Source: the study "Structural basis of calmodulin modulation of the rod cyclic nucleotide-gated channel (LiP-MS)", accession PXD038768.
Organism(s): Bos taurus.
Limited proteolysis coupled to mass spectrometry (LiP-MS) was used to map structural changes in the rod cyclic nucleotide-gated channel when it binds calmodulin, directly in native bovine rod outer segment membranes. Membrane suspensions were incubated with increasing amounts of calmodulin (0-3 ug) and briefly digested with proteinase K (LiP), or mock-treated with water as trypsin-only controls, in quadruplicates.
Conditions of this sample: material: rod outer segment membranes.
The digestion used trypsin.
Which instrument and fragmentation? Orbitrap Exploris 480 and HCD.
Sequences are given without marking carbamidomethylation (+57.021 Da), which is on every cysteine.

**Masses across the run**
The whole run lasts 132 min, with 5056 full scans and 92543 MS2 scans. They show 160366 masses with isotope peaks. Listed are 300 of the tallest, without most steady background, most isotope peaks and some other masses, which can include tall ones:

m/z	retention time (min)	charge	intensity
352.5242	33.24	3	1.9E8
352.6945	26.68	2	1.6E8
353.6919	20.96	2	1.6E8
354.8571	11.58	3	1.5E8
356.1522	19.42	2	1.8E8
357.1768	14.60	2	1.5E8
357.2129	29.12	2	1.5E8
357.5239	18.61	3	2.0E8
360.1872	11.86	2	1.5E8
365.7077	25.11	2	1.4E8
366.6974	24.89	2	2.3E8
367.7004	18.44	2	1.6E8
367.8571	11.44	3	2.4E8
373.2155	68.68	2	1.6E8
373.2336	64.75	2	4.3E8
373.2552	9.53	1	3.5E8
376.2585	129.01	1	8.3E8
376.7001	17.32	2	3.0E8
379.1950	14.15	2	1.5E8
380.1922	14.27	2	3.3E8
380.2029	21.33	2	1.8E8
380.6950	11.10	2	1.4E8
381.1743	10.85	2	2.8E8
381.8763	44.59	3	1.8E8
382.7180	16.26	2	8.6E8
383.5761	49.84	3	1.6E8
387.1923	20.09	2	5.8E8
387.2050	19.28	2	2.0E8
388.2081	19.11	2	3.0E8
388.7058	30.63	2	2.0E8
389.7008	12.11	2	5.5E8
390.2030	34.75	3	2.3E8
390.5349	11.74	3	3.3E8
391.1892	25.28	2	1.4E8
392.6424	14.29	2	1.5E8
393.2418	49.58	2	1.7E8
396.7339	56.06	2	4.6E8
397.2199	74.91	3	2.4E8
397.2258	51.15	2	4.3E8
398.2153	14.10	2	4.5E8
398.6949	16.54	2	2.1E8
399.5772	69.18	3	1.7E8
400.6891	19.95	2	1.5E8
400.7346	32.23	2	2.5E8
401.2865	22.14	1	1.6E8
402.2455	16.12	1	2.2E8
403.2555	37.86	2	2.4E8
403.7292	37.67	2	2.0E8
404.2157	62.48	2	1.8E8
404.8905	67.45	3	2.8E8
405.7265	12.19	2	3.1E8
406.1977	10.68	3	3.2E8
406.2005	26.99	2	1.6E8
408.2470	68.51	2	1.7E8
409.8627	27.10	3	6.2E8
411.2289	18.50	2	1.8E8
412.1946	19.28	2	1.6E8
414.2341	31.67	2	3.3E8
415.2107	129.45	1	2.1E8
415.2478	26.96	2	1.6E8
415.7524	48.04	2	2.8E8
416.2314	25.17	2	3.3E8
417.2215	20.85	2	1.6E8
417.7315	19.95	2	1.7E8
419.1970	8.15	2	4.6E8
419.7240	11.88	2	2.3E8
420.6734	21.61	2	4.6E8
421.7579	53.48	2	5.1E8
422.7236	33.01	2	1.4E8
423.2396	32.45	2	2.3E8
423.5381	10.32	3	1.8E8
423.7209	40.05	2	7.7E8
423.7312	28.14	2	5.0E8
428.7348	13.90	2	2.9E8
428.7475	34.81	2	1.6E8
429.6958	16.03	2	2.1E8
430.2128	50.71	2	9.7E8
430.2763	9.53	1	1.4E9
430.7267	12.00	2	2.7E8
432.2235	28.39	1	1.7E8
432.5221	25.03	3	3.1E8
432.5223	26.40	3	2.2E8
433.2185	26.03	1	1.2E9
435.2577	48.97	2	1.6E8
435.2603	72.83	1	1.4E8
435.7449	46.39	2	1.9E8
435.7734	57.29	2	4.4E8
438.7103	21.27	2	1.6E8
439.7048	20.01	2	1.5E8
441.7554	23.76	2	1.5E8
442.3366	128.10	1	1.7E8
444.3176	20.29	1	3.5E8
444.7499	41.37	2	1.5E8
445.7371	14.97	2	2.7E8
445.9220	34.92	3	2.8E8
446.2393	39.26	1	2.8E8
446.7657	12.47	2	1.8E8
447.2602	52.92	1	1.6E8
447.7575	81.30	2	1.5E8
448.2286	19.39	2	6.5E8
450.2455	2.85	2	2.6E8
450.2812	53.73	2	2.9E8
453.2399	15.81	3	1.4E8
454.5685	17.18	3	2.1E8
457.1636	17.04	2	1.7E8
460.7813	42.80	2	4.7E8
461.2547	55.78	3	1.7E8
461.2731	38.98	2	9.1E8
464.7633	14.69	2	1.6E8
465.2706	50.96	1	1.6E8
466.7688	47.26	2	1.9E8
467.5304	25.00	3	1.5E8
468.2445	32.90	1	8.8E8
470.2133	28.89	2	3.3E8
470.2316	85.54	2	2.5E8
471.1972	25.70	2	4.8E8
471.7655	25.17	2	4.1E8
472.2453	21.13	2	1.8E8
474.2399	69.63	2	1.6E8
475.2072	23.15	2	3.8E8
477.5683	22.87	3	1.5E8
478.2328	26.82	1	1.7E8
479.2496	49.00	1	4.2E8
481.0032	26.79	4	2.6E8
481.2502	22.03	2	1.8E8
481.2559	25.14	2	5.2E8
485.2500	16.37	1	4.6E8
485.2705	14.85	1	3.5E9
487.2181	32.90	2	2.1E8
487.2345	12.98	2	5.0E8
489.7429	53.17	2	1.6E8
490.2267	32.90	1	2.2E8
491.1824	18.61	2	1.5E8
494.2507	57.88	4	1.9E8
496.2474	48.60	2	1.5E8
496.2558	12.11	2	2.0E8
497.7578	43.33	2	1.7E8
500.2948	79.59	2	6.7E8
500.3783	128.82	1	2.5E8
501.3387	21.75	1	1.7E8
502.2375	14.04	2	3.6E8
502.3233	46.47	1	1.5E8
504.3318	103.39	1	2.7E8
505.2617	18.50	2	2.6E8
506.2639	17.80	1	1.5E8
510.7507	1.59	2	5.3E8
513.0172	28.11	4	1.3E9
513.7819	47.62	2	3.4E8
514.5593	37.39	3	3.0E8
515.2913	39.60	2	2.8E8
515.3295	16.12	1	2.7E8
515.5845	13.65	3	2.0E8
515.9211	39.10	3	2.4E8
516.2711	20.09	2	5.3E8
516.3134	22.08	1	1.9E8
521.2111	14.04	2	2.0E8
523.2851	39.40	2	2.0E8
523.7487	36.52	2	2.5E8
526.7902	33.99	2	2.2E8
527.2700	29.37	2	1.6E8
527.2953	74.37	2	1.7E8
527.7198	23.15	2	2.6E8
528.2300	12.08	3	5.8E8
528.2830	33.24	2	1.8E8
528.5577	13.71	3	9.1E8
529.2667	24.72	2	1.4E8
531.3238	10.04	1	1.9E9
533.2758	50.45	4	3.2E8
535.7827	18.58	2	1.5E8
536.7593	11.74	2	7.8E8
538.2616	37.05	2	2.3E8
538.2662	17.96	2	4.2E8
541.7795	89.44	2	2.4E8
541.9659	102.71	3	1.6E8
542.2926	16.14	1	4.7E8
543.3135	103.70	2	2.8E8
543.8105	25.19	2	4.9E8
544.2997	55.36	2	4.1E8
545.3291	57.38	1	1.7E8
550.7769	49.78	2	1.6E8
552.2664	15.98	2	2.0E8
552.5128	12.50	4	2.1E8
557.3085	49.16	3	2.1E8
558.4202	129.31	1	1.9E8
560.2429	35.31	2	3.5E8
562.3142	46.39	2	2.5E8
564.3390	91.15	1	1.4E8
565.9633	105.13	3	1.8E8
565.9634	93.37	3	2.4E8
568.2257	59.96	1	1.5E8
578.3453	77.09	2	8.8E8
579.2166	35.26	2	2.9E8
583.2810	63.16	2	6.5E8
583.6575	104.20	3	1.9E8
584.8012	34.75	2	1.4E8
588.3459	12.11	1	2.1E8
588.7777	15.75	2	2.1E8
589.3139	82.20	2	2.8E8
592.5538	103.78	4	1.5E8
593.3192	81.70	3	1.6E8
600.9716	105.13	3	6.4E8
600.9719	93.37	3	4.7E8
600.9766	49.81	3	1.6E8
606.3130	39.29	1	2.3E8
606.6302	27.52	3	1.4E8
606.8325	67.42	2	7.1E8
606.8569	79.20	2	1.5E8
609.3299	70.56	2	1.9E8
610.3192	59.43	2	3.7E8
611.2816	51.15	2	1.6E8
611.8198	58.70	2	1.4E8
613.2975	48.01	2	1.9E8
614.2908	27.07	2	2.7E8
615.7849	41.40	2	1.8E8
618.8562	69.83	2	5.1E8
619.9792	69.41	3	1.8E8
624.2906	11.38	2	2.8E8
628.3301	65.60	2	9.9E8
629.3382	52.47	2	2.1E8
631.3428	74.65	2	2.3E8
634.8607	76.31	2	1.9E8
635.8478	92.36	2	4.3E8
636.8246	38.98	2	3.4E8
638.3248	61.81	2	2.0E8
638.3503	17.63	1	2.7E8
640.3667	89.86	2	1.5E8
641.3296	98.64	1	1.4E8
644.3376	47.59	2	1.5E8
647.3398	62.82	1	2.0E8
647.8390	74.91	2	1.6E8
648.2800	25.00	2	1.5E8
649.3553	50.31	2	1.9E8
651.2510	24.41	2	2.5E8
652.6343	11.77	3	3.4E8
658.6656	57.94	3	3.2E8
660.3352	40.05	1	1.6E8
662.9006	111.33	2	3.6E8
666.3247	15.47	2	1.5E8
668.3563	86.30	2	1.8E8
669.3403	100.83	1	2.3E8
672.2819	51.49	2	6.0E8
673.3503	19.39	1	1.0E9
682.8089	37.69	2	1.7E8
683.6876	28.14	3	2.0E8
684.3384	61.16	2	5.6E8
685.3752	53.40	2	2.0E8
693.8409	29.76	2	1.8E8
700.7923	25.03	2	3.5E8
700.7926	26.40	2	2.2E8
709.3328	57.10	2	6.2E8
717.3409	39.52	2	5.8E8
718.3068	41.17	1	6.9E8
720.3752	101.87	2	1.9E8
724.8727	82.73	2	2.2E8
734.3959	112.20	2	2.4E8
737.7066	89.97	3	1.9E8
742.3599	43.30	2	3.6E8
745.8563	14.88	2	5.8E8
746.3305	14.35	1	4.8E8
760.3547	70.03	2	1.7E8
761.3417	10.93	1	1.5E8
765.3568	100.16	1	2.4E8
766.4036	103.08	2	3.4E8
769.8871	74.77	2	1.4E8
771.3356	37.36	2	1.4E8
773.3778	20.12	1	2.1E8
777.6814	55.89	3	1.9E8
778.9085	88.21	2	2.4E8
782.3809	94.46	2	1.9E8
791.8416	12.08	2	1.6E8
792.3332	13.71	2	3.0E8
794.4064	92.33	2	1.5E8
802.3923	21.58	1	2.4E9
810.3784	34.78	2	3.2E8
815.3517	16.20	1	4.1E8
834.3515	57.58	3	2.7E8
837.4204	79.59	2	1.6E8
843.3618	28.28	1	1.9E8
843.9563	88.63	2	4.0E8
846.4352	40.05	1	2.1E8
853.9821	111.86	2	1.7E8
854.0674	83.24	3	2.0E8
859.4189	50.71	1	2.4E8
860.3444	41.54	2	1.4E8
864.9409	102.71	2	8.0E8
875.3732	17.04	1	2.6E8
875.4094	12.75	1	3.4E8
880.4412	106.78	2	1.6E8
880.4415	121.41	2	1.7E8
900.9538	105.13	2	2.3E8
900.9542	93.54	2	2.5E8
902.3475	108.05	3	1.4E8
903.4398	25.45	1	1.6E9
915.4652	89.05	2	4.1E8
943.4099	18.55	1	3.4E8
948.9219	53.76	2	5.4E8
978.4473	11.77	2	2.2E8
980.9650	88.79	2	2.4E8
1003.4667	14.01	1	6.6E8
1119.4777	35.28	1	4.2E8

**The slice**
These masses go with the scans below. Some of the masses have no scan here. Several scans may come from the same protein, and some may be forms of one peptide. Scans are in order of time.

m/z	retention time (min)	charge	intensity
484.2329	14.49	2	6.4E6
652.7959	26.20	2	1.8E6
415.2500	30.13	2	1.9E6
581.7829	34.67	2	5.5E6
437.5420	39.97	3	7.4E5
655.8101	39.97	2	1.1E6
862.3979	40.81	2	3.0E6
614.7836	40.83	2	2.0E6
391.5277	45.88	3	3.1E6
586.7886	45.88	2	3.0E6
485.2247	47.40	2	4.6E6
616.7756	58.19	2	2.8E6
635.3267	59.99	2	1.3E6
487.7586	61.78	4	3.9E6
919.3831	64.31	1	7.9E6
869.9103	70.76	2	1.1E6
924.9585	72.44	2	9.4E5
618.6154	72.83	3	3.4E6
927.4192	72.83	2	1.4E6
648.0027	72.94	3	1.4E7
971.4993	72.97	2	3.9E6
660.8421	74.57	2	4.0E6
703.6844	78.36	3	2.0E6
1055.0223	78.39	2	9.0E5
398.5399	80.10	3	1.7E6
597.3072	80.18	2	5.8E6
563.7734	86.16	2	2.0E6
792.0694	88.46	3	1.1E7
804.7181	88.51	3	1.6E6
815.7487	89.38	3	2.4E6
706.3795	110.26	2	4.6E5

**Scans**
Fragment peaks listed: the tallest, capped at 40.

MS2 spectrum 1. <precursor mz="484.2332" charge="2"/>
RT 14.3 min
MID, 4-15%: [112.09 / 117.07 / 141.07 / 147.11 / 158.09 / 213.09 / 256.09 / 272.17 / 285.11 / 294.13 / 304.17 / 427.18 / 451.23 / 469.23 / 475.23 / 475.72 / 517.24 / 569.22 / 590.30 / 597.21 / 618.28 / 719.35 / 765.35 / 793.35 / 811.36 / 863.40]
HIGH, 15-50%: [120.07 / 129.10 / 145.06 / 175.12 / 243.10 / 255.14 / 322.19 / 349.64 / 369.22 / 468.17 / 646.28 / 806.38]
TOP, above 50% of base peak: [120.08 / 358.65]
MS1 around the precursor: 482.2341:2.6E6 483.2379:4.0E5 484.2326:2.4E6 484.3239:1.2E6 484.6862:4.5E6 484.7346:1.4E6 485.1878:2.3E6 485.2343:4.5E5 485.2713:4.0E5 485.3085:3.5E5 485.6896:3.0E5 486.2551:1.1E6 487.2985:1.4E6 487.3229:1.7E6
Rank 1: SGSEREFR (0.98)
Labelled peaks: y1 at 175.12, y2 at 322.19, y3 at 451.23, y4++ at 304.17, b2 at 145.06, b5 at 517.24, b6 at 646.28, b7 at 793.35, y1-NH3 at 158.09, y4-NH3 at 590.30, y5-NH3 at 719.35, y6-NH3 at 806.38, y7-NH3 at 863.40, a2 at 117.07, a6 at 618.28, a7 at 765.35, prec-H2O++ at 475.23, prec-NH3++ at 475.72, imm R-NH3 at 112.09, imm F at 120.08

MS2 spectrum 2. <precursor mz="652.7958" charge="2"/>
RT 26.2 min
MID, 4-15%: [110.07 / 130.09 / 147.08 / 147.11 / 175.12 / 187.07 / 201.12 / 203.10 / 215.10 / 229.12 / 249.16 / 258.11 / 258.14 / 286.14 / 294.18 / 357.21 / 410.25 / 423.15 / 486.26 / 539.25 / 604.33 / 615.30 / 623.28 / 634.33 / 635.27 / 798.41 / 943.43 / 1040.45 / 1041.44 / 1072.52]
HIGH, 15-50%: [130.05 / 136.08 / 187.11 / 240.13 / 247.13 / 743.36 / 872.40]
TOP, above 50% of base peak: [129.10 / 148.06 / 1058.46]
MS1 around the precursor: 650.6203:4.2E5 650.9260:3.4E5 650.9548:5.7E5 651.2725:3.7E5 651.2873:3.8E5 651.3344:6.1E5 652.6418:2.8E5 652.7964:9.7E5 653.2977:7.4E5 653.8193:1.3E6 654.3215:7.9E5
Rank 1: KVEEEQEADVE (0.98)
Labelled peaks: y1 at 148.06, y2 at 247.13, b3 at 357.21, b4 at 486.26, b5 at 615.30, b6 at 743.36, b7 at 872.40, b8 at 943.43, b9 at 1058.46, y1-H2O at 130.05, y2-H2O at 229.12, b9-H2O at 1040.45, b9-NH3 at 1041.44, int(AD) at 187.07, int(DV-CO) at 187.11, int(DV) at 215.10, int(EQ) at 258.11, int(ADV) at 286.14

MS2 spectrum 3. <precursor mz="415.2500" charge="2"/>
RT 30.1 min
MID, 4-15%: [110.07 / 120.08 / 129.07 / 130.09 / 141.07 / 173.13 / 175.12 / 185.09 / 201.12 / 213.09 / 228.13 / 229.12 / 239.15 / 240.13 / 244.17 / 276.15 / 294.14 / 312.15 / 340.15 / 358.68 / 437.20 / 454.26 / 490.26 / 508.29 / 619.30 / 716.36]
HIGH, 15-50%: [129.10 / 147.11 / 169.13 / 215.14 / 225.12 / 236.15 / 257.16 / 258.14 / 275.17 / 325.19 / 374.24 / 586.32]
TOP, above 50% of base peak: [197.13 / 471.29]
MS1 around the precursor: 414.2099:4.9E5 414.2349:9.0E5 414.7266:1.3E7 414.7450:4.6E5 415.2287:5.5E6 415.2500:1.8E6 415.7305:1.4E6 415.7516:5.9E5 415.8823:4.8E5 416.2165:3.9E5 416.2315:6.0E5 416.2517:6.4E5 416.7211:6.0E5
Rank 1: unknown

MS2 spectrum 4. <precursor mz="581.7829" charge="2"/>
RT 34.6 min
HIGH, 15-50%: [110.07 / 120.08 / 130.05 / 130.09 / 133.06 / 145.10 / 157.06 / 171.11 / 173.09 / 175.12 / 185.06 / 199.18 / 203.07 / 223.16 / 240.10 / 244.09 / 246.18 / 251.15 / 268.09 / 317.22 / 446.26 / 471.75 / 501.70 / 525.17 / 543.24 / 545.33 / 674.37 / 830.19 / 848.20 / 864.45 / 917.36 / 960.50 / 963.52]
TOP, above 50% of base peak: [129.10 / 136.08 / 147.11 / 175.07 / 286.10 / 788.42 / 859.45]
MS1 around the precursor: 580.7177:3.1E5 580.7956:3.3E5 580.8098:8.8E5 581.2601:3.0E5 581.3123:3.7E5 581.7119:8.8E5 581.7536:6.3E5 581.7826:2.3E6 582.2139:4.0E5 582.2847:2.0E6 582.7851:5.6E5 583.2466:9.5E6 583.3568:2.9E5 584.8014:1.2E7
Rank 1: DSTANEVEAVK (0.99)
Labelled peaks: y1 at 147.11, y2 at 246.18, y3 at 317.22, y4 at 446.26, y5 at 545.33, y6 at 674.37, y7 at 788.42, y8 at 859.45, y9 at 960.50, b2 at 203.07, y1-H2O at 129.10, y1-NH3 at 130.09, y9-H2O++ at 471.75, b2-H2O at 185.06, b3-H2O at 286.10, a2 at 175.07, int(TA-CO) at 145.10, int(AV) at 171.11, int(TA) at 173.09, int(NE) at 244.09

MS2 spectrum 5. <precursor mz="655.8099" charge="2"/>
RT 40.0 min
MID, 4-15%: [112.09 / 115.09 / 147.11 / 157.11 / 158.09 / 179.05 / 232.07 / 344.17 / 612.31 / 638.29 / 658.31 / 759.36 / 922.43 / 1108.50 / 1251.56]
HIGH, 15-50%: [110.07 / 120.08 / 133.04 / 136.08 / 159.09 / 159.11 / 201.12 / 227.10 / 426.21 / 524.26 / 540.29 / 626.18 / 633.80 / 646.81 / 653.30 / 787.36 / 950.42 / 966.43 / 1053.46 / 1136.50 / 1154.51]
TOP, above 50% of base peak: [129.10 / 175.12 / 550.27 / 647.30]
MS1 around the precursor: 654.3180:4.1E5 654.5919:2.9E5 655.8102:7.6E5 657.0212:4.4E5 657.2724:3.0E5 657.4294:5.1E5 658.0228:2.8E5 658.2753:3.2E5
Rank 1: RTSPSEEYWR (0.99)
Labelled peaks: y1 at 175.12, y3 at 524.26, y4 at 653.30, y7 at 966.43, y8 at 1053.46, y9 at 1154.51, b6 at 658.31, b7 at 787.36, b8 at 950.42, b9 at 1136.50, y1-H2O at 157.11, y1-NH3 at 158.09, y2-NH3 at 344.17, a7 at 759.36, a8 at 922.43, a9 at 1108.50, prec-H2O++ at 646.81, prec-NH3++ at 647.30, imm R-NH3 at 112.09, imm Y at 136.08, imm W at 159.09

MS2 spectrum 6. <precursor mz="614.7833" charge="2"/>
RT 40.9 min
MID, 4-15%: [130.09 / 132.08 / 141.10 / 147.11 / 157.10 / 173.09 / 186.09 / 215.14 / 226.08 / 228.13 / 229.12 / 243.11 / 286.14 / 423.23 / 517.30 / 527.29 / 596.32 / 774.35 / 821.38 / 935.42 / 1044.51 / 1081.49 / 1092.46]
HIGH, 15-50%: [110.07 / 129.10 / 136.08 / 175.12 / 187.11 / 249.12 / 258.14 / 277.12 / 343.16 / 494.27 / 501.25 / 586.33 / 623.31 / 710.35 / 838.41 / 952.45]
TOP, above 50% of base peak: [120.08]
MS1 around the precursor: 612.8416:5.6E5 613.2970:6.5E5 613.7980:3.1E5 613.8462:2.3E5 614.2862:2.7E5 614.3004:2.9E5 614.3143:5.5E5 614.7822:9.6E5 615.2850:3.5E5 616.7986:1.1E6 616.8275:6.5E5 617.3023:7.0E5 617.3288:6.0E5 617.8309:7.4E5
Rank 1: FENQSEATFR (0.99)
Labelled peaks: y1 at 175.12, y3 at 423.23, y4 at 494.27, y5 at 623.31, y6 at 710.35, y7 at 838.41, y8 at 952.45, y9 at 1081.49, b2 at 277.12, y7-NH3 at 821.38, y8-NH3 at 935.42, a2 at 249.12, int(AT) at 173.09, int(NQ) at 243.11, imm F at 120.08

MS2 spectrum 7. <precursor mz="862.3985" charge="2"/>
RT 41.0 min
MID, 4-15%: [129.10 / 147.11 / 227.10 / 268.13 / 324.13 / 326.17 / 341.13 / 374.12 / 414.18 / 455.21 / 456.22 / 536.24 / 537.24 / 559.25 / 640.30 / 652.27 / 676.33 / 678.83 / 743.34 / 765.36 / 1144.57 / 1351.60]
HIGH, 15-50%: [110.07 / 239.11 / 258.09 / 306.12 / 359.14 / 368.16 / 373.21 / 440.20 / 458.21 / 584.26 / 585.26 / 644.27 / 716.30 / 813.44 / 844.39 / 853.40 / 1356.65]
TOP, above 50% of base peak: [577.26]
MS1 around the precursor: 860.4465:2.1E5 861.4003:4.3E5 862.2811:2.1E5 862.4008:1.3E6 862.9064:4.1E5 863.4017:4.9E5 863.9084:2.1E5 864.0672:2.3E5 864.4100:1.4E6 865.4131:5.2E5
Rank 1: no reliable match

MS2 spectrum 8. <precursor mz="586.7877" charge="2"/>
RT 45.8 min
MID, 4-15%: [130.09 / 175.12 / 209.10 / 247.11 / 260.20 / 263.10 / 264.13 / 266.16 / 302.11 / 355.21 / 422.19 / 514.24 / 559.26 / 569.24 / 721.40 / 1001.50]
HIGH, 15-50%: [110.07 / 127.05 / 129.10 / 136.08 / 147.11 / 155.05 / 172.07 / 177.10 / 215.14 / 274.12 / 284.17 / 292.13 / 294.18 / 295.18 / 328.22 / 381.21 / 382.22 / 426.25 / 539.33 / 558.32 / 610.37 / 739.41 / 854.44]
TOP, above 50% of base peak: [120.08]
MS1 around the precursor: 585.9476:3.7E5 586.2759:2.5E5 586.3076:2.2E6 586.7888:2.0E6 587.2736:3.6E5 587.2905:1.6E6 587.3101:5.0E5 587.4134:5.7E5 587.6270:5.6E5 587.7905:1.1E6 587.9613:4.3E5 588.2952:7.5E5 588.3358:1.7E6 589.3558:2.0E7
Rank 1: GNFDEALAAHK (0.99)
Labelled peaks: y1 at 147.11, y2 at 284.17, y3 at 355.21, y4 at 426.25, y5 at 539.33, y6 at 610.37, y7 at 739.41, y8 at 854.44, y9 at 1001.50, b2 at 172.07, y1-H2O at 129.10, y1-NH3 at 130.09, y2-H2O at 266.16, y7-H2O at 721.40, b2-NH3 at 155.05, b3-NH3 at 302.11, int(AH) at 209.10, int(FD) at 263.10, imm H at 110.07, imm F at 120.08

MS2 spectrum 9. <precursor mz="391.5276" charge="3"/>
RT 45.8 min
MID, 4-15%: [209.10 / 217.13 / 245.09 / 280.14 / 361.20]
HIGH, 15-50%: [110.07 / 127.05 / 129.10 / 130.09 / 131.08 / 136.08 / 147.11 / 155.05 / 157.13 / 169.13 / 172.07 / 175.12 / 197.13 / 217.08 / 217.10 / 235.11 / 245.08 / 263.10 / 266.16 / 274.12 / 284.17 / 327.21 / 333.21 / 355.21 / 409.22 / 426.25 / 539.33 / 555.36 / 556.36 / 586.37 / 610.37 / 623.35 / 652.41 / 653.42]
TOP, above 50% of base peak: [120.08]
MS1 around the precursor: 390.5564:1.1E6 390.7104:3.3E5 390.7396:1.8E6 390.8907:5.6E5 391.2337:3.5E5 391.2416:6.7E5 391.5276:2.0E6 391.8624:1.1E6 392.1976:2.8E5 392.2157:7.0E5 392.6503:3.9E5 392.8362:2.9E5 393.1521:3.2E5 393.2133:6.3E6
Same neutral mass as scan 8, at another charge and at about the same time. The peaks in common include that scan's b2, y1, y2, y3, y4, y5 and y6.
Rank 1: GNFDEALAAHK (0.99)
Labelled peaks: y1 at 147.11, y2 at 284.17, y3 at 355.21, y4 at 426.25, y5 at 539.33, y6 at 610.37, b2 at 172.07, y1-H2O at 129.10, y1-NH3 at 130.09, y2-H2O at 266.16, y4-NH3 at 409.22, y7-H2O++ at 361.20, b2-NH3 at 155.05, int(AAH) at 280.14, imm H at 110.07, imm F at 120.08

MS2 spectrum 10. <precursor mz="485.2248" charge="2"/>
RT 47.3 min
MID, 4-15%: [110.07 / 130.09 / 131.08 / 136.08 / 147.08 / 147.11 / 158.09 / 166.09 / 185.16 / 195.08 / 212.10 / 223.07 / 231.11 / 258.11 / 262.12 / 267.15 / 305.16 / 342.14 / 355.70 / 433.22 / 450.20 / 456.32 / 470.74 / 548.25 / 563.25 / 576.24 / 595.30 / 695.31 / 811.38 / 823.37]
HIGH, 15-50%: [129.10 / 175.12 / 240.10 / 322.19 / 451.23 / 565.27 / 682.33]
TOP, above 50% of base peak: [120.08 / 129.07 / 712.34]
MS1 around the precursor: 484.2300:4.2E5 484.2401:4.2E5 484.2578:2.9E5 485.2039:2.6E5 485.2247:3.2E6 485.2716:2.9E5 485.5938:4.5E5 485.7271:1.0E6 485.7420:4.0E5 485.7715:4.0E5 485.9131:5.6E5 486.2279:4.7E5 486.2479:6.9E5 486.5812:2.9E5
Rank 1: EQFNEFR (0.99)
Labelled peaks: y1 at 175.12, y2 at 322.19, y3 at 451.23, y4 at 565.27, y5 at 712.34, b2 at 258.11, y1-NH3 at 158.09, y2-NH3 at 305.16, y3-H2O at 433.22, y4-NH3 at 548.25, y5-NH3 at 695.31, y6-NH3 at 823.37, b2-H2O at 240.10, int(FN) at 262.12, imm F at 120.08

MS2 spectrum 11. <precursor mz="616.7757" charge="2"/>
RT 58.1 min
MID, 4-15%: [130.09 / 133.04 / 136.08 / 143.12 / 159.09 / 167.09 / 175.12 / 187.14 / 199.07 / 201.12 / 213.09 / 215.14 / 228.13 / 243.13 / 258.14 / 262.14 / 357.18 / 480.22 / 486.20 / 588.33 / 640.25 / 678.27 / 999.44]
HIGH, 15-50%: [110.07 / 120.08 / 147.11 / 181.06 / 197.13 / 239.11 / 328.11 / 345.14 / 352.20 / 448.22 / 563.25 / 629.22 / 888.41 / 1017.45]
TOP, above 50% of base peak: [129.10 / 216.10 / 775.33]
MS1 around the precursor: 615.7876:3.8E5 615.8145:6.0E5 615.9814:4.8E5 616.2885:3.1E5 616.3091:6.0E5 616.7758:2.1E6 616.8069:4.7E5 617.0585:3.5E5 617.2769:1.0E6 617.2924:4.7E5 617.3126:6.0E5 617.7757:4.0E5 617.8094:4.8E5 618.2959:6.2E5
Rank 1: SQELPDDWDK (0.99)
Labelled peaks: y1 at 147.11, y2 at 262.14, y3 at 448.22, y4 at 563.25, y5 at 678.27, y6 at 775.33, y7 at 888.41, y8 at 1017.45, b2 at 216.10, b3 at 345.14, y1-H2O at 129.10, y1-NH3 at 130.09, y8-H2O at 999.44, b2-NH3 at 199.07, b3-NH3 at 328.11, int(PD) at 213.09, int(EL-CO) at 215.14, int(EL) at 243.13, int(PDDWD) at 629.22, imm W at 159.09

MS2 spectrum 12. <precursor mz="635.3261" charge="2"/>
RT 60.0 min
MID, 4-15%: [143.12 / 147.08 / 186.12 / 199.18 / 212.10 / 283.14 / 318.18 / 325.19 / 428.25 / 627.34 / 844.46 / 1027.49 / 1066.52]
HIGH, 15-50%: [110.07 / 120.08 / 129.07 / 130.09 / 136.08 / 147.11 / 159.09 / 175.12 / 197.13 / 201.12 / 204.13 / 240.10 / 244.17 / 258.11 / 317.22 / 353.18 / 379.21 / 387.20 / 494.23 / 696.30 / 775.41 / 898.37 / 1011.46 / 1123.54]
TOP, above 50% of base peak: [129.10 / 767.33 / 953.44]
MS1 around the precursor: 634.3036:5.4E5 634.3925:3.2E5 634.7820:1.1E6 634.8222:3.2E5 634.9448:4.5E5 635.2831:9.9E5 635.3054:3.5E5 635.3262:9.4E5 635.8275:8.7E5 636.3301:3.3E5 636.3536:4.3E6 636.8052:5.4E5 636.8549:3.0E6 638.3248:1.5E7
Rank 1: FYLREEDIGK (0.70) or M[Oxidation]GRTACFILGK (0.15) or other (0.15)
More than one peptide fits the precursor and some of the fragments.
Labelled peaks, taking the likeliest candidate: y1 at 147.11, y2 at 204.13, y3 at 317.22, b7 at 953.44, b8 at 1066.52, b9 at 1123.54, y1-H2O at 129.10, y1-NH3 at 130.09, y2-H2O at 186.12, a2 at 283.14, imm F at 120.08, imm Y at 136.08

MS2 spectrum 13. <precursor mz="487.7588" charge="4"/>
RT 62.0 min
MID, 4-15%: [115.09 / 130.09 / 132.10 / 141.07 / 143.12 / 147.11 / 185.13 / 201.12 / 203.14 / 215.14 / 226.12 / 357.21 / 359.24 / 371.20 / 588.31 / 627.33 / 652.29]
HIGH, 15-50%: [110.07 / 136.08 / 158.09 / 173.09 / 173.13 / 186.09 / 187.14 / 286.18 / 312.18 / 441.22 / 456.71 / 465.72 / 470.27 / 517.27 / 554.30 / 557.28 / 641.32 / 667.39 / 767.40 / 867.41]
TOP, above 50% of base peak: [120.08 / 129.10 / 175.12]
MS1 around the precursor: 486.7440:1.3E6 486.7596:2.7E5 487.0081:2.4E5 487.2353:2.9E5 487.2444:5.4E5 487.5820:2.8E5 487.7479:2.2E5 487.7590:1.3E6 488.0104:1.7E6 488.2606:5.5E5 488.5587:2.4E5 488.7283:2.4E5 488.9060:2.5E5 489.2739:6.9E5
Rank 1: NATKPSRDWGPALLEHR (0.99)
Labelled peaks: y1 at 175.12, y2 at 312.18, y3 at 441.22, y4 at 554.30, y5 at 667.39, y13++ at 767.40, y15+++ at 588.31, b2 at 186.09, b10++ at 557.28, b12++ at 641.32, a2 at 158.09, int(AT) at 173.09, int(AL) at 185.13, int(GPA) at 226.12, imm H at 110.07

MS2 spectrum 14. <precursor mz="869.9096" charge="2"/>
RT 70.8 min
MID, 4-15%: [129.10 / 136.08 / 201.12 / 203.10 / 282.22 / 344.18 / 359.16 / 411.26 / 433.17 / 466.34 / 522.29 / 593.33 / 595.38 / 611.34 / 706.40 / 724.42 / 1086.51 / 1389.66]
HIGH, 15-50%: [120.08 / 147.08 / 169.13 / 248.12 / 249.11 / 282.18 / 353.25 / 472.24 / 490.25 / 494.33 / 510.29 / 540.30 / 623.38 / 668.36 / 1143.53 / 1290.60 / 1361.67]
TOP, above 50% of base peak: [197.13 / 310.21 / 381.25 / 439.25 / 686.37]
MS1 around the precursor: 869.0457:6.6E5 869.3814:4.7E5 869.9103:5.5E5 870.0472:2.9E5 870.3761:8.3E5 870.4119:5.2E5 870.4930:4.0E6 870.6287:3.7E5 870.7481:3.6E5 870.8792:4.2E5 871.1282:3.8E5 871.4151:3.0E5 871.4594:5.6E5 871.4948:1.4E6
Rank 1: IVDRIDSDGDGFVTTE (0.90)
Labelled peaks: y2 at 249.11, b10 at 1086.51, b11 at 1143.53, b12 at 1290.60, b13 at 1389.66, a13 at 1361.67, imm F at 120.08

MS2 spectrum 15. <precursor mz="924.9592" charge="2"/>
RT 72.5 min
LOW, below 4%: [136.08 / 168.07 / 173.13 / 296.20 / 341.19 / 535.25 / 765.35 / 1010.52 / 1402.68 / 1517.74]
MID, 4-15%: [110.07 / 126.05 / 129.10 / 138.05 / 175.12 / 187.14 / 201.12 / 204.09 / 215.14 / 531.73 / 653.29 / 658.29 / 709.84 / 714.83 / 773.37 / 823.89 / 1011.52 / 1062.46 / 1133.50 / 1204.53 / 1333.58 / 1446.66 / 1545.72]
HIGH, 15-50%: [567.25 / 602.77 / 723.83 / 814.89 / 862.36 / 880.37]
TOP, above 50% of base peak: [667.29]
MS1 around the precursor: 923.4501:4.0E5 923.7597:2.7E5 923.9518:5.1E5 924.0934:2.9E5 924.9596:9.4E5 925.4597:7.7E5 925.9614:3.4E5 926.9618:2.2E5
Rank 1: SPRPHNEEDAAELVTIA (0.99)
Labelled peaks: b3 at 341.19, b9 at 1062.46, b9++ at 531.73, b10 at 1133.50, b10++ at 567.25, b11 at 1204.53, b11++ at 602.77, b12 at 1333.58, b12++ at 667.29, b13 at 1446.66, b13++ at 723.83, b14 at 1545.72, b14++ at 773.37, b15++ at 823.89, b12-H2O++ at 658.29, b13-H2O++ at 714.83, b15-H2O++ at 814.89, a14 at 1517.74, int(VT-CO) at 173.13, int(TI-CO) at 187.14, int(VT) at 201.12, int(TI) at 215.14, imm H at 110.07

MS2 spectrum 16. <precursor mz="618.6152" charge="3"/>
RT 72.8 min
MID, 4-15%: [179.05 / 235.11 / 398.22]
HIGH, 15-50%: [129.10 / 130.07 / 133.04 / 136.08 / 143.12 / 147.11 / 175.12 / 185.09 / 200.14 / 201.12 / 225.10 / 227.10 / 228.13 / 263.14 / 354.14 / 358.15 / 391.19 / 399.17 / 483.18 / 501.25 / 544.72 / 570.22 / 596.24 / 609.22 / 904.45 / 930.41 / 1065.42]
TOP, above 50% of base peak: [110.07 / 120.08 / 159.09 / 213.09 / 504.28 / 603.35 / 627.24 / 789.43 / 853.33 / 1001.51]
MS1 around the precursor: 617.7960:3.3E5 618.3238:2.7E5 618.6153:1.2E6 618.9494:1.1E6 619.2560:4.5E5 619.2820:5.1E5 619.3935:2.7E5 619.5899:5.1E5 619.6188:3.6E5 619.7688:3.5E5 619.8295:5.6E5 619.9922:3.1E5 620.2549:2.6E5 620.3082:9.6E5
Rank 1: SHEESGPEPDWVLSER (0.99)
Labelled peaks: y1 at 175.12, y3 at 391.19, y4 at 504.28, y5 at 603.35, y6 at 789.43, y7 at 904.45, y8 at 1001.51, y8++ at 501.25, b2 at 225.10, b3 at 354.14, b4 at 483.18, b5 at 570.22, b6 at 627.24, b8 at 853.33, b10 at 1065.42, b6-H2O at 609.22, int(PD-CO) at 185.09, int(LS) at 201.12, int(PD) at 213.09, int(PE) at 227.10, int(PDW) at 399.17, imm H at 110.07, imm W at 159.09

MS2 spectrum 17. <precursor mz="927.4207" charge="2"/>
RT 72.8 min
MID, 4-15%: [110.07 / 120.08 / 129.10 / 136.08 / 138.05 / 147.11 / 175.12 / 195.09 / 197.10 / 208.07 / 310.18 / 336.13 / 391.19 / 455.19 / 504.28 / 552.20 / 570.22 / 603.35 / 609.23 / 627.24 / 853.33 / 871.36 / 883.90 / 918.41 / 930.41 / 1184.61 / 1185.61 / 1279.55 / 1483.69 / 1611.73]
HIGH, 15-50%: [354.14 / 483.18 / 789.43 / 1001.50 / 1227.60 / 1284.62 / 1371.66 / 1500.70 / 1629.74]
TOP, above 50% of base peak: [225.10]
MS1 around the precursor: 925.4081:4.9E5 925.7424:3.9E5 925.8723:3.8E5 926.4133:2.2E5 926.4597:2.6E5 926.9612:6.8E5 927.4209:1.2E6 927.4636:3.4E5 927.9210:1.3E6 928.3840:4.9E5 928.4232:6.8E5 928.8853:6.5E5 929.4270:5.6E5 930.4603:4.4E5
Same neutral mass as scan 16, in a different charge state and at about the same time. Recurring here: scan 16's b6, b8, y1, y3, y4, y5, y6 and y8.
Rank 1: SHEESGPEPDWVLSER (0.99)
Labelled peaks: y1 at 175.12, y3 at 391.19, y4 at 504.28, y5 at 603.35, y6 at 789.43, y8 at 1001.50, y10 at 1227.60, y11 at 1284.62, y12 at 1371.66, y13 at 1500.70, y14 at 1629.74, y15++ at 883.90, b2 at 225.10, b3 at 354.14, b4 at 483.18, b5 at 570.22, b6 at 627.24, b8 at 853.33, y14-H2O at 1611.73, b3-H2O at 336.13, b5-H2O at 552.20, b6-H2O at 609.23, a2 at 197.10, a4 at 455.19, prec-H2O++ at 918.41, imm H at 110.07

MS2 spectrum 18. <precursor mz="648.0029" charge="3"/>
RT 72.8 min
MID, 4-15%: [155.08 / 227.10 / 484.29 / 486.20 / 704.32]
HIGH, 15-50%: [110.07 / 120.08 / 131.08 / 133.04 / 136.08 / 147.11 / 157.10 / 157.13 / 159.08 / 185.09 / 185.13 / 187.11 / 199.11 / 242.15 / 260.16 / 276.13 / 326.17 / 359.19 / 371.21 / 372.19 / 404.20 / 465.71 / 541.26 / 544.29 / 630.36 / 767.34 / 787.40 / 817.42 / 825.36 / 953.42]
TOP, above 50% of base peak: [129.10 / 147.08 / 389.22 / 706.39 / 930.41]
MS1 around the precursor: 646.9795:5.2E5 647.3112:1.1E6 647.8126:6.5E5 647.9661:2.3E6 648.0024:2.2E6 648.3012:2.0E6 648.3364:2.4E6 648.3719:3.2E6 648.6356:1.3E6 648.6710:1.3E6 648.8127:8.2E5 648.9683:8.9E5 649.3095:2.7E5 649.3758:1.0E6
Rank 1: IAPSPEDGLEVQPLHPDK (0.90)
Labelled peaks: y1 at 147.11, y3 at 359.19, y6 at 706.39, y14++ at 787.40, b2 at 185.13, y1-H2O at 129.10, y7-NH3 at 817.42, a2 at 157.13, imm H at 110.07

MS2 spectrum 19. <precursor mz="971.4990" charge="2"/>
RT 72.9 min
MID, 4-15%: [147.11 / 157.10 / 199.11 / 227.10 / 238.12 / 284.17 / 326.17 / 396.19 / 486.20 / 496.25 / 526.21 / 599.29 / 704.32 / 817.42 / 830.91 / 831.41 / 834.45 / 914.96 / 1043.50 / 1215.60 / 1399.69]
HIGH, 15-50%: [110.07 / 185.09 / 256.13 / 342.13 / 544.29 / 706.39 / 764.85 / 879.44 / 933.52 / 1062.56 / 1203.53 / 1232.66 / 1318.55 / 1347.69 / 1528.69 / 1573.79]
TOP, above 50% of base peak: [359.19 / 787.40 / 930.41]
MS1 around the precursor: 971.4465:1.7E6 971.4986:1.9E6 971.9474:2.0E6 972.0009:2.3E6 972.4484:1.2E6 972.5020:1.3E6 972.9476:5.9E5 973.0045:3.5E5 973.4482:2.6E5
The same neutral mass as scan 18, in a different charge state and at about the same time. Shared peaks include scan 18's y1, y3, y6 and y14++.
Rank 1: IAPSPEDGLEVQPLHPDK (0.99)
Labelled peaks: y1 at 147.11, y3 at 359.19, y4 at 496.25, y6 at 706.39, y7 at 834.45, y8 at 933.52, y9 at 1062.56, y11 at 1232.66, y12 at 1347.69, y14 at 1573.79, y14++ at 787.40, y15++ at 830.91, y16++ at 879.44, y17++ at 914.96, y7-NH3 at 817.42, int(PS-CO) at 157.10, int(PS) at 185.09, int(PE-CO) at 199.11, int(PE) at 227.10, int(APS-H2O) at 238.12, int(APS) at 256.13, int(PED) at 342.13, int(PSPED) at 526.21, imm H at 110.07, y15++ isotope at 831.41

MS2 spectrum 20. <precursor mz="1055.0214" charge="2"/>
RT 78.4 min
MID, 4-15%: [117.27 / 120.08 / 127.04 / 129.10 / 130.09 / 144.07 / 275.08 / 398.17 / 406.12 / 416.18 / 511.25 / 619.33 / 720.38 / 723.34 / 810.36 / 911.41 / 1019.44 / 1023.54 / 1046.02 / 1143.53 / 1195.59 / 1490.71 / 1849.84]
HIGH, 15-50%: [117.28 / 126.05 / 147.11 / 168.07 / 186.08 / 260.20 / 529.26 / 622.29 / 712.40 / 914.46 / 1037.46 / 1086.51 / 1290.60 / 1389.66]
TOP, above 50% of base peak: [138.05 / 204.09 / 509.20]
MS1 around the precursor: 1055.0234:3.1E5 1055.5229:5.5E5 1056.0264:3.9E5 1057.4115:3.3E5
Relative to scan 14, this peptide measures about 370.22 Da heavier. Shared peaks include that scan's b10, b11, b12 and b13. Shifted by that mass: scan 14's y2 to 619.33 (y5 here).
Rank 1: IVDRIDSDGDGFVTTEELK (0.99)
Labelled peaks: y1 at 147.11, y2 at 260.20, y5 at 619.33, y6 at 720.38, y9 at 1023.54, y11 at 1195.59, b6 at 712.40, b8 at 914.46, b10 at 1086.51, b11 at 1143.53, b12 at 1290.60, b13 at 1389.66, b14 at 1490.71, b17 at 1849.84, y1-H2O at 129.10, y1-NH3 at 130.09, prec-H2O++ at 1046.02, imm F at 120.08

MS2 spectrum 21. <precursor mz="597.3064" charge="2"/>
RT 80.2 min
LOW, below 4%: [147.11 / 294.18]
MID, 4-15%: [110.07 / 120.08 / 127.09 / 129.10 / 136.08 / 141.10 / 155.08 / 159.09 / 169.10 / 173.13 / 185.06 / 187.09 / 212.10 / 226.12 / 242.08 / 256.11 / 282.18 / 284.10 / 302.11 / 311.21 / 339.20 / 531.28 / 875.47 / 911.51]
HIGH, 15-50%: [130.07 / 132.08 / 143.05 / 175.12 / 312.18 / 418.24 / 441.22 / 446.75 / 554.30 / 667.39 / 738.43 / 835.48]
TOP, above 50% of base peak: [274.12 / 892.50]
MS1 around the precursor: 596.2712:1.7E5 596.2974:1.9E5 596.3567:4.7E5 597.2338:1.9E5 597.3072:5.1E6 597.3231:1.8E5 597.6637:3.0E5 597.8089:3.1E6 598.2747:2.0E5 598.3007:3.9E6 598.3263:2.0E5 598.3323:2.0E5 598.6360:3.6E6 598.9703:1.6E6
Against scan 13, this peptide measures about 754.41 Da lighter. Shared peaks include scan 13's y1, y2, y3, y4 and y5.
Rank 1: DWGPALLEHR (0.99)
Labelled peaks: y1 at 175.12, y2 at 312.18, y3 at 441.22, y4 at 554.30, y5 at 667.39, y6 at 738.43, y7 at 835.48, y7++ at 418.24, y8 at 892.50, y8++ at 446.75, b2 at 302.11, y8-NH3 at 875.47, y9-NH3++ at 531.28, b2-H2O at 284.10, a2 at 274.12, int(GP-CO) at 127.09, int(PA-CO) at 141.10, int(GP) at 155.08, int(PA) at 169.10, int(GPA) at 226.12, int(PAL) at 282.18, int(GPAL) at 339.20, imm H at 110.07, imm W at 159.09

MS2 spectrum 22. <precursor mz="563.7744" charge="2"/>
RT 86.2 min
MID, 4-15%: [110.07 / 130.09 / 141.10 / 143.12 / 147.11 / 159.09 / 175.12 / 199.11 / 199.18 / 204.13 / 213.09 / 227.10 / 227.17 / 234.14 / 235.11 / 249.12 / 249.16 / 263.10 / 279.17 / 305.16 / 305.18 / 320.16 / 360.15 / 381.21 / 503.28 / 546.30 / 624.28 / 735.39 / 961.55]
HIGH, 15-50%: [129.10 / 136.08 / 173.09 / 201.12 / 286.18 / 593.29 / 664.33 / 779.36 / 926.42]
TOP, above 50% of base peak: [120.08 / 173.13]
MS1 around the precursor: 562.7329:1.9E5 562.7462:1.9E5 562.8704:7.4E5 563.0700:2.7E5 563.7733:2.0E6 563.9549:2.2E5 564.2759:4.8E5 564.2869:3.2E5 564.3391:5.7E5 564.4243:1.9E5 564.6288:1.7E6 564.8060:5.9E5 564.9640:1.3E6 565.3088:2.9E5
Rank 1: SLFDAPDFSK (0.99)
Labelled peaks: y1 at 147.11, y2 at 234.14, y3 at 381.21, y5 at 593.29, y6 at 664.33, y7 at 779.36, y8 at 926.42, b2 at 201.12, y1-H2O at 129.10, y1-NH3 at 130.09, a2 at 173.13, int(PD) at 213.09, int(FS) at 235.11, int(FD) at 263.10, int(PDF) at 360.15, imm F at 120.08

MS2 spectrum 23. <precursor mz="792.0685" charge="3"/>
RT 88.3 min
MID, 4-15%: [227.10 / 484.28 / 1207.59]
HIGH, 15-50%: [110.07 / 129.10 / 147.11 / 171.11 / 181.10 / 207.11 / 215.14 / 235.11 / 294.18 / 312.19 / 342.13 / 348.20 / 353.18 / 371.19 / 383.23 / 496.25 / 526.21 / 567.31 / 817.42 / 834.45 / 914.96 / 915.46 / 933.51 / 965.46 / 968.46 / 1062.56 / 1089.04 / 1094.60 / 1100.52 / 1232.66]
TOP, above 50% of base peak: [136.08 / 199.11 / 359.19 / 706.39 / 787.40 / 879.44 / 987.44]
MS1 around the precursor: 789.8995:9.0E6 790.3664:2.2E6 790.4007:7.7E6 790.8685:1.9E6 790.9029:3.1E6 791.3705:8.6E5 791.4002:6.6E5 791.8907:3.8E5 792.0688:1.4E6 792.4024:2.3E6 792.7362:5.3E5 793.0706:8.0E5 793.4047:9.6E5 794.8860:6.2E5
Against scan 18, the neutral mass is about 432.20 Da heavier. The peaks in common include that scan's y1, y3, y6 and y14++.
Rank 1: YAPTIAPSPEDGLEVQPLHPDK (0.99)
Labelled peaks: y1 at 147.11, y3 at 359.19, y4 at 496.25, y6 at 706.39, y7 at 834.45, y8 at 933.51, y9 at 1062.56, y11 at 1232.66, y14++ at 787.40, y16++ at 879.44, y17++ at 914.96, b2 at 235.11, y1-H2O at 129.10, y7-NH3 at 817.42, a2 at 207.11, int(GL) at 171.11, int(PT-H2O) at 181.10, int(PT) at 199.11, int(TI) at 215.14, int(PE) at 227.10, int(PTI-H2O) at 294.18, int(PTI) at 312.19, int(PED) at 342.13, int(PLH) at 348.20, int(APSP) at 353.18, int(APTI) at 383.23, int(PSPED) at 526.21, int(PTIAPS) at 567.31, imm H at 110.07, imm Y at 136.08, y17++ isotope at 915.46

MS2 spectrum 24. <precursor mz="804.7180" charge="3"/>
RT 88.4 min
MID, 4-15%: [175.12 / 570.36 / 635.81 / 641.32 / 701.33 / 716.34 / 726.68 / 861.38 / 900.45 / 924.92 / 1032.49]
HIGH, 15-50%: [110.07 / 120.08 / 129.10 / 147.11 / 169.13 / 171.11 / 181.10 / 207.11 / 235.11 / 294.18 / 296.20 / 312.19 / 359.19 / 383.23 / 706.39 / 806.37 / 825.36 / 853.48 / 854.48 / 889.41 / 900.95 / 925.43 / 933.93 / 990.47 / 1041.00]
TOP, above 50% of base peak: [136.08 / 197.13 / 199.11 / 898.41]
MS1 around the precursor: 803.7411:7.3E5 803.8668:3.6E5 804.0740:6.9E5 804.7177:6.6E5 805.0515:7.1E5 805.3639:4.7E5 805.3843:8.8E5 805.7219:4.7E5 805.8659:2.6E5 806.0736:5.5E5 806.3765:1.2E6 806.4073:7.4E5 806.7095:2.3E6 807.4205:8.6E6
Rank 1: YAPTIAPSPEDGLEVQPLHPDK with a calcium ion in place of two protons (+37.947 Da) (unlocalised) (0.40) or other (0.60)
Labelled peaks: y1 at 147.11, y3 at 359.19, y6 at 706.39, y11++ at 635.81, y14++ at 806.37, y16++ at 898.41, y17++ at 933.93, y18++ at 990.47, y19++ at 1041.00, y20+++ at 726.68, b2 at 235.11, y1-H2O at 129.10, y16-H2O++ at 889.41, y17-H2O++ at 924.92, a2 at 207.11, int(GL) at 171.11, int(PT-H2O) at 181.10, int(PT) at 199.11, int(PTI-H2O) at 294.18, int(PTI) at 312.19, int(APTI) at 383.23, imm H at 110.07, imm Y at 136.08, y17-H2O++ isotope at 925.43

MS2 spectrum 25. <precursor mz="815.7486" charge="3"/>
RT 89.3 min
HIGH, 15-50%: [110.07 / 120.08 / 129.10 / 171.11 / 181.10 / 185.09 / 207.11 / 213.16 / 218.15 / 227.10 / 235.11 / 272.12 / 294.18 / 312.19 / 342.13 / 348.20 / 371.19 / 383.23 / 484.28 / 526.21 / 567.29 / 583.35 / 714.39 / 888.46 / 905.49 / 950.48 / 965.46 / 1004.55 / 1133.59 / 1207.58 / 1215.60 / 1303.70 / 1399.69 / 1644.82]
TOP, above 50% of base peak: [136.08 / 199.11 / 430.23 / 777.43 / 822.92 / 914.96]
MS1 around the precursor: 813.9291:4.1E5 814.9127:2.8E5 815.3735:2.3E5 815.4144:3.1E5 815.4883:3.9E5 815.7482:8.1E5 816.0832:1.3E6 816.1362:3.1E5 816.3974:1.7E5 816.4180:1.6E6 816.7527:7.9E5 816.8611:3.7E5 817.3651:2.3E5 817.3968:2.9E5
Relative to scan 23, this peptide measures about 71.04 Da heavier. Shared peaks include scan 23's b2. Moved by the same mass: that scan's y1 to 218.15 (y2 here), y3 to 430.23 (y4 here), y4 to 567.29 (y5 here), y6 to 777.43 (y7 here), y7 to 905.49 (y8 here).
Rank 1: YAPTIAPSPEDGLEVQPLHPDKA (0.99)
Labelled peaks: y2 at 218.15, y4 at 430.23, y5 at 567.29, y7 at 777.43, y8 at 905.49, y9 at 1004.55, y10 at 1133.59, y12 at 1303.70, y15 at 1644.82, y15++ at 822.92, y17++ at 914.96, y18++ at 950.48, b2 at 235.11, y8-NH3 at 888.46, a2 at 207.11, int(GL) at 171.11, int(PT-H2O) at 181.10, int(PS) at 185.09, int(PT) at 199.11, int(PE) at 227.10, int(PTI-H2O) at 294.18, int(PTI) at 312.19, int(PED) at 342.13, int(PLH) at 348.20, int(APTI) at 383.23, int(PSPED) at 526.21, imm H at 110.07, imm Y at 136.08

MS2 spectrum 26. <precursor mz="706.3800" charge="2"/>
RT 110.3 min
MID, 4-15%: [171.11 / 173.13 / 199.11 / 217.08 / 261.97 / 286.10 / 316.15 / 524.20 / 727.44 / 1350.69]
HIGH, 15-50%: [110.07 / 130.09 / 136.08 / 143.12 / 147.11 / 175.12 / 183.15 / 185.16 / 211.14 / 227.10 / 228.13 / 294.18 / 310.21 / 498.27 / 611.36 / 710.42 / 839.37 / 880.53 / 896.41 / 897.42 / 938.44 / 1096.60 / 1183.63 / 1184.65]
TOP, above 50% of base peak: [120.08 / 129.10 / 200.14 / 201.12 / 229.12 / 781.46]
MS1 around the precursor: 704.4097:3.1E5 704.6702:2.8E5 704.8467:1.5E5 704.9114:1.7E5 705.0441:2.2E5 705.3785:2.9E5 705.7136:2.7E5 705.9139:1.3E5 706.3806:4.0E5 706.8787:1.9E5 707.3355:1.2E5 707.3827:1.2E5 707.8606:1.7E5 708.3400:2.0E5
Rank 1: VESSEVAVIGFFK (0.99)
Labelled peaks: y1 at 147.11, y2 at 294.18, y4 at 498.27, y5 at 611.36, y6 at 710.42, y7 at 781.46, y8 at 880.53, y10 at 1096.60, y11 at 1183.63, b2 at 229.12, b3 at 316.15, y1-H2O at 129.10, y1-NH3 at 130.09, a2 at 201.12, int(VA-CO) at 143.12, int(VA) at 171.11, int(ES) at 217.08, imm F at 120.08

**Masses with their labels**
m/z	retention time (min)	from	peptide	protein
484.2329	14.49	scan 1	SGSEREFR	SLC25A6
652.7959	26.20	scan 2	KVEEEQEADVE	TMX1
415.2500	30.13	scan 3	no label	-
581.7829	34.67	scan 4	DSTANEVEAVK	P4HB
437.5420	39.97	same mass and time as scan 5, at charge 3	RTSPSEEYWR	SLC6A9
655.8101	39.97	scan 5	RTSPSEEYWR	SLC6A9
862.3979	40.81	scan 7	no label	-
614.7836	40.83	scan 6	FENQSEATFR	LNPEP
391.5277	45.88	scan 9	GNFDEALAAHK	P4HB
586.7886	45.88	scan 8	GNFDEALAAHK	P4HB
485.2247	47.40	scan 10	EQFNEFR	RCN1
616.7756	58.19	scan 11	SQELPDDWDK	P4HB
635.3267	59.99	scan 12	FYLREEDIGK (uncertain)	UBA1, if the peptide is right
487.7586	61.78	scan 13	NATKPSRDWGPALLEHR	SLC6A9
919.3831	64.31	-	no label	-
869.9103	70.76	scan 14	IVDRIDSDGDGFVTTE	RCN1
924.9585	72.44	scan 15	SPRPHNEEDAAELVTIA	UBA1
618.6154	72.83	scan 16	SHEESGPEPDWVLSER	RCN1
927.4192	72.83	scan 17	SHEESGPEPDWVLSER	RCN1
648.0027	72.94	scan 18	IAPSPEDGLEVQPLHPDK	SLC6A9
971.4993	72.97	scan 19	IAPSPEDGLEVQPLHPDK	SLC6A9
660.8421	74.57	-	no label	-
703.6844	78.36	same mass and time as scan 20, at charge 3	IVDRIDSDGDGFVTTEELK	RCN1
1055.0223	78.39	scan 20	IVDRIDSDGDGFVTTEELK	RCN1
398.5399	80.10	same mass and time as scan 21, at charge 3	DWGPALLEHR	SLC6A9
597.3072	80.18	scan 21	DWGPALLEHR	SLC6A9
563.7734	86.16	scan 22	SLFDAPDFSK	SERPINF1
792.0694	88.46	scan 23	YAPTIAPSPEDGLEVQPLHPDK	SLC6A9
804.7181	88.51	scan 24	YAPTIAPSPEDGLEVQPLHPDK with a calcium ion in place of two protons (+37.947 Da) (unlocalised) (only a guess)	SLC6A9, if the peptide is right
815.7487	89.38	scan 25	YAPTIAPSPEDGLEVQPLHPDKA	SLC6A9
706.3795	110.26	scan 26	VESSEVAVIGFFK	P4HB

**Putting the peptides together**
- Scans 4, 8, 9, 11 and 26: 4 peptides of Protein disulfide-isomerase (P4HB, P05307). These scans cover residues 34-44, 152-164, 359-368 and 428-438 of its 510 residues.
- Scans 5, 13, 18, 19, 21, 23 and 25: 6 peptides of Transporter (SLC6A9, A4IFH2). These scans cover residues 188-197, 573-589 and 593-615 of its 633 residues. Scan 24 may belong here too.
- Scans 10, 14, 16, 17 and 20: 4 peptides of Reticulocalbin-1 (RCN1, G3N2L2). These scans cover residues 87-105 and 234-256 of its 331 residues.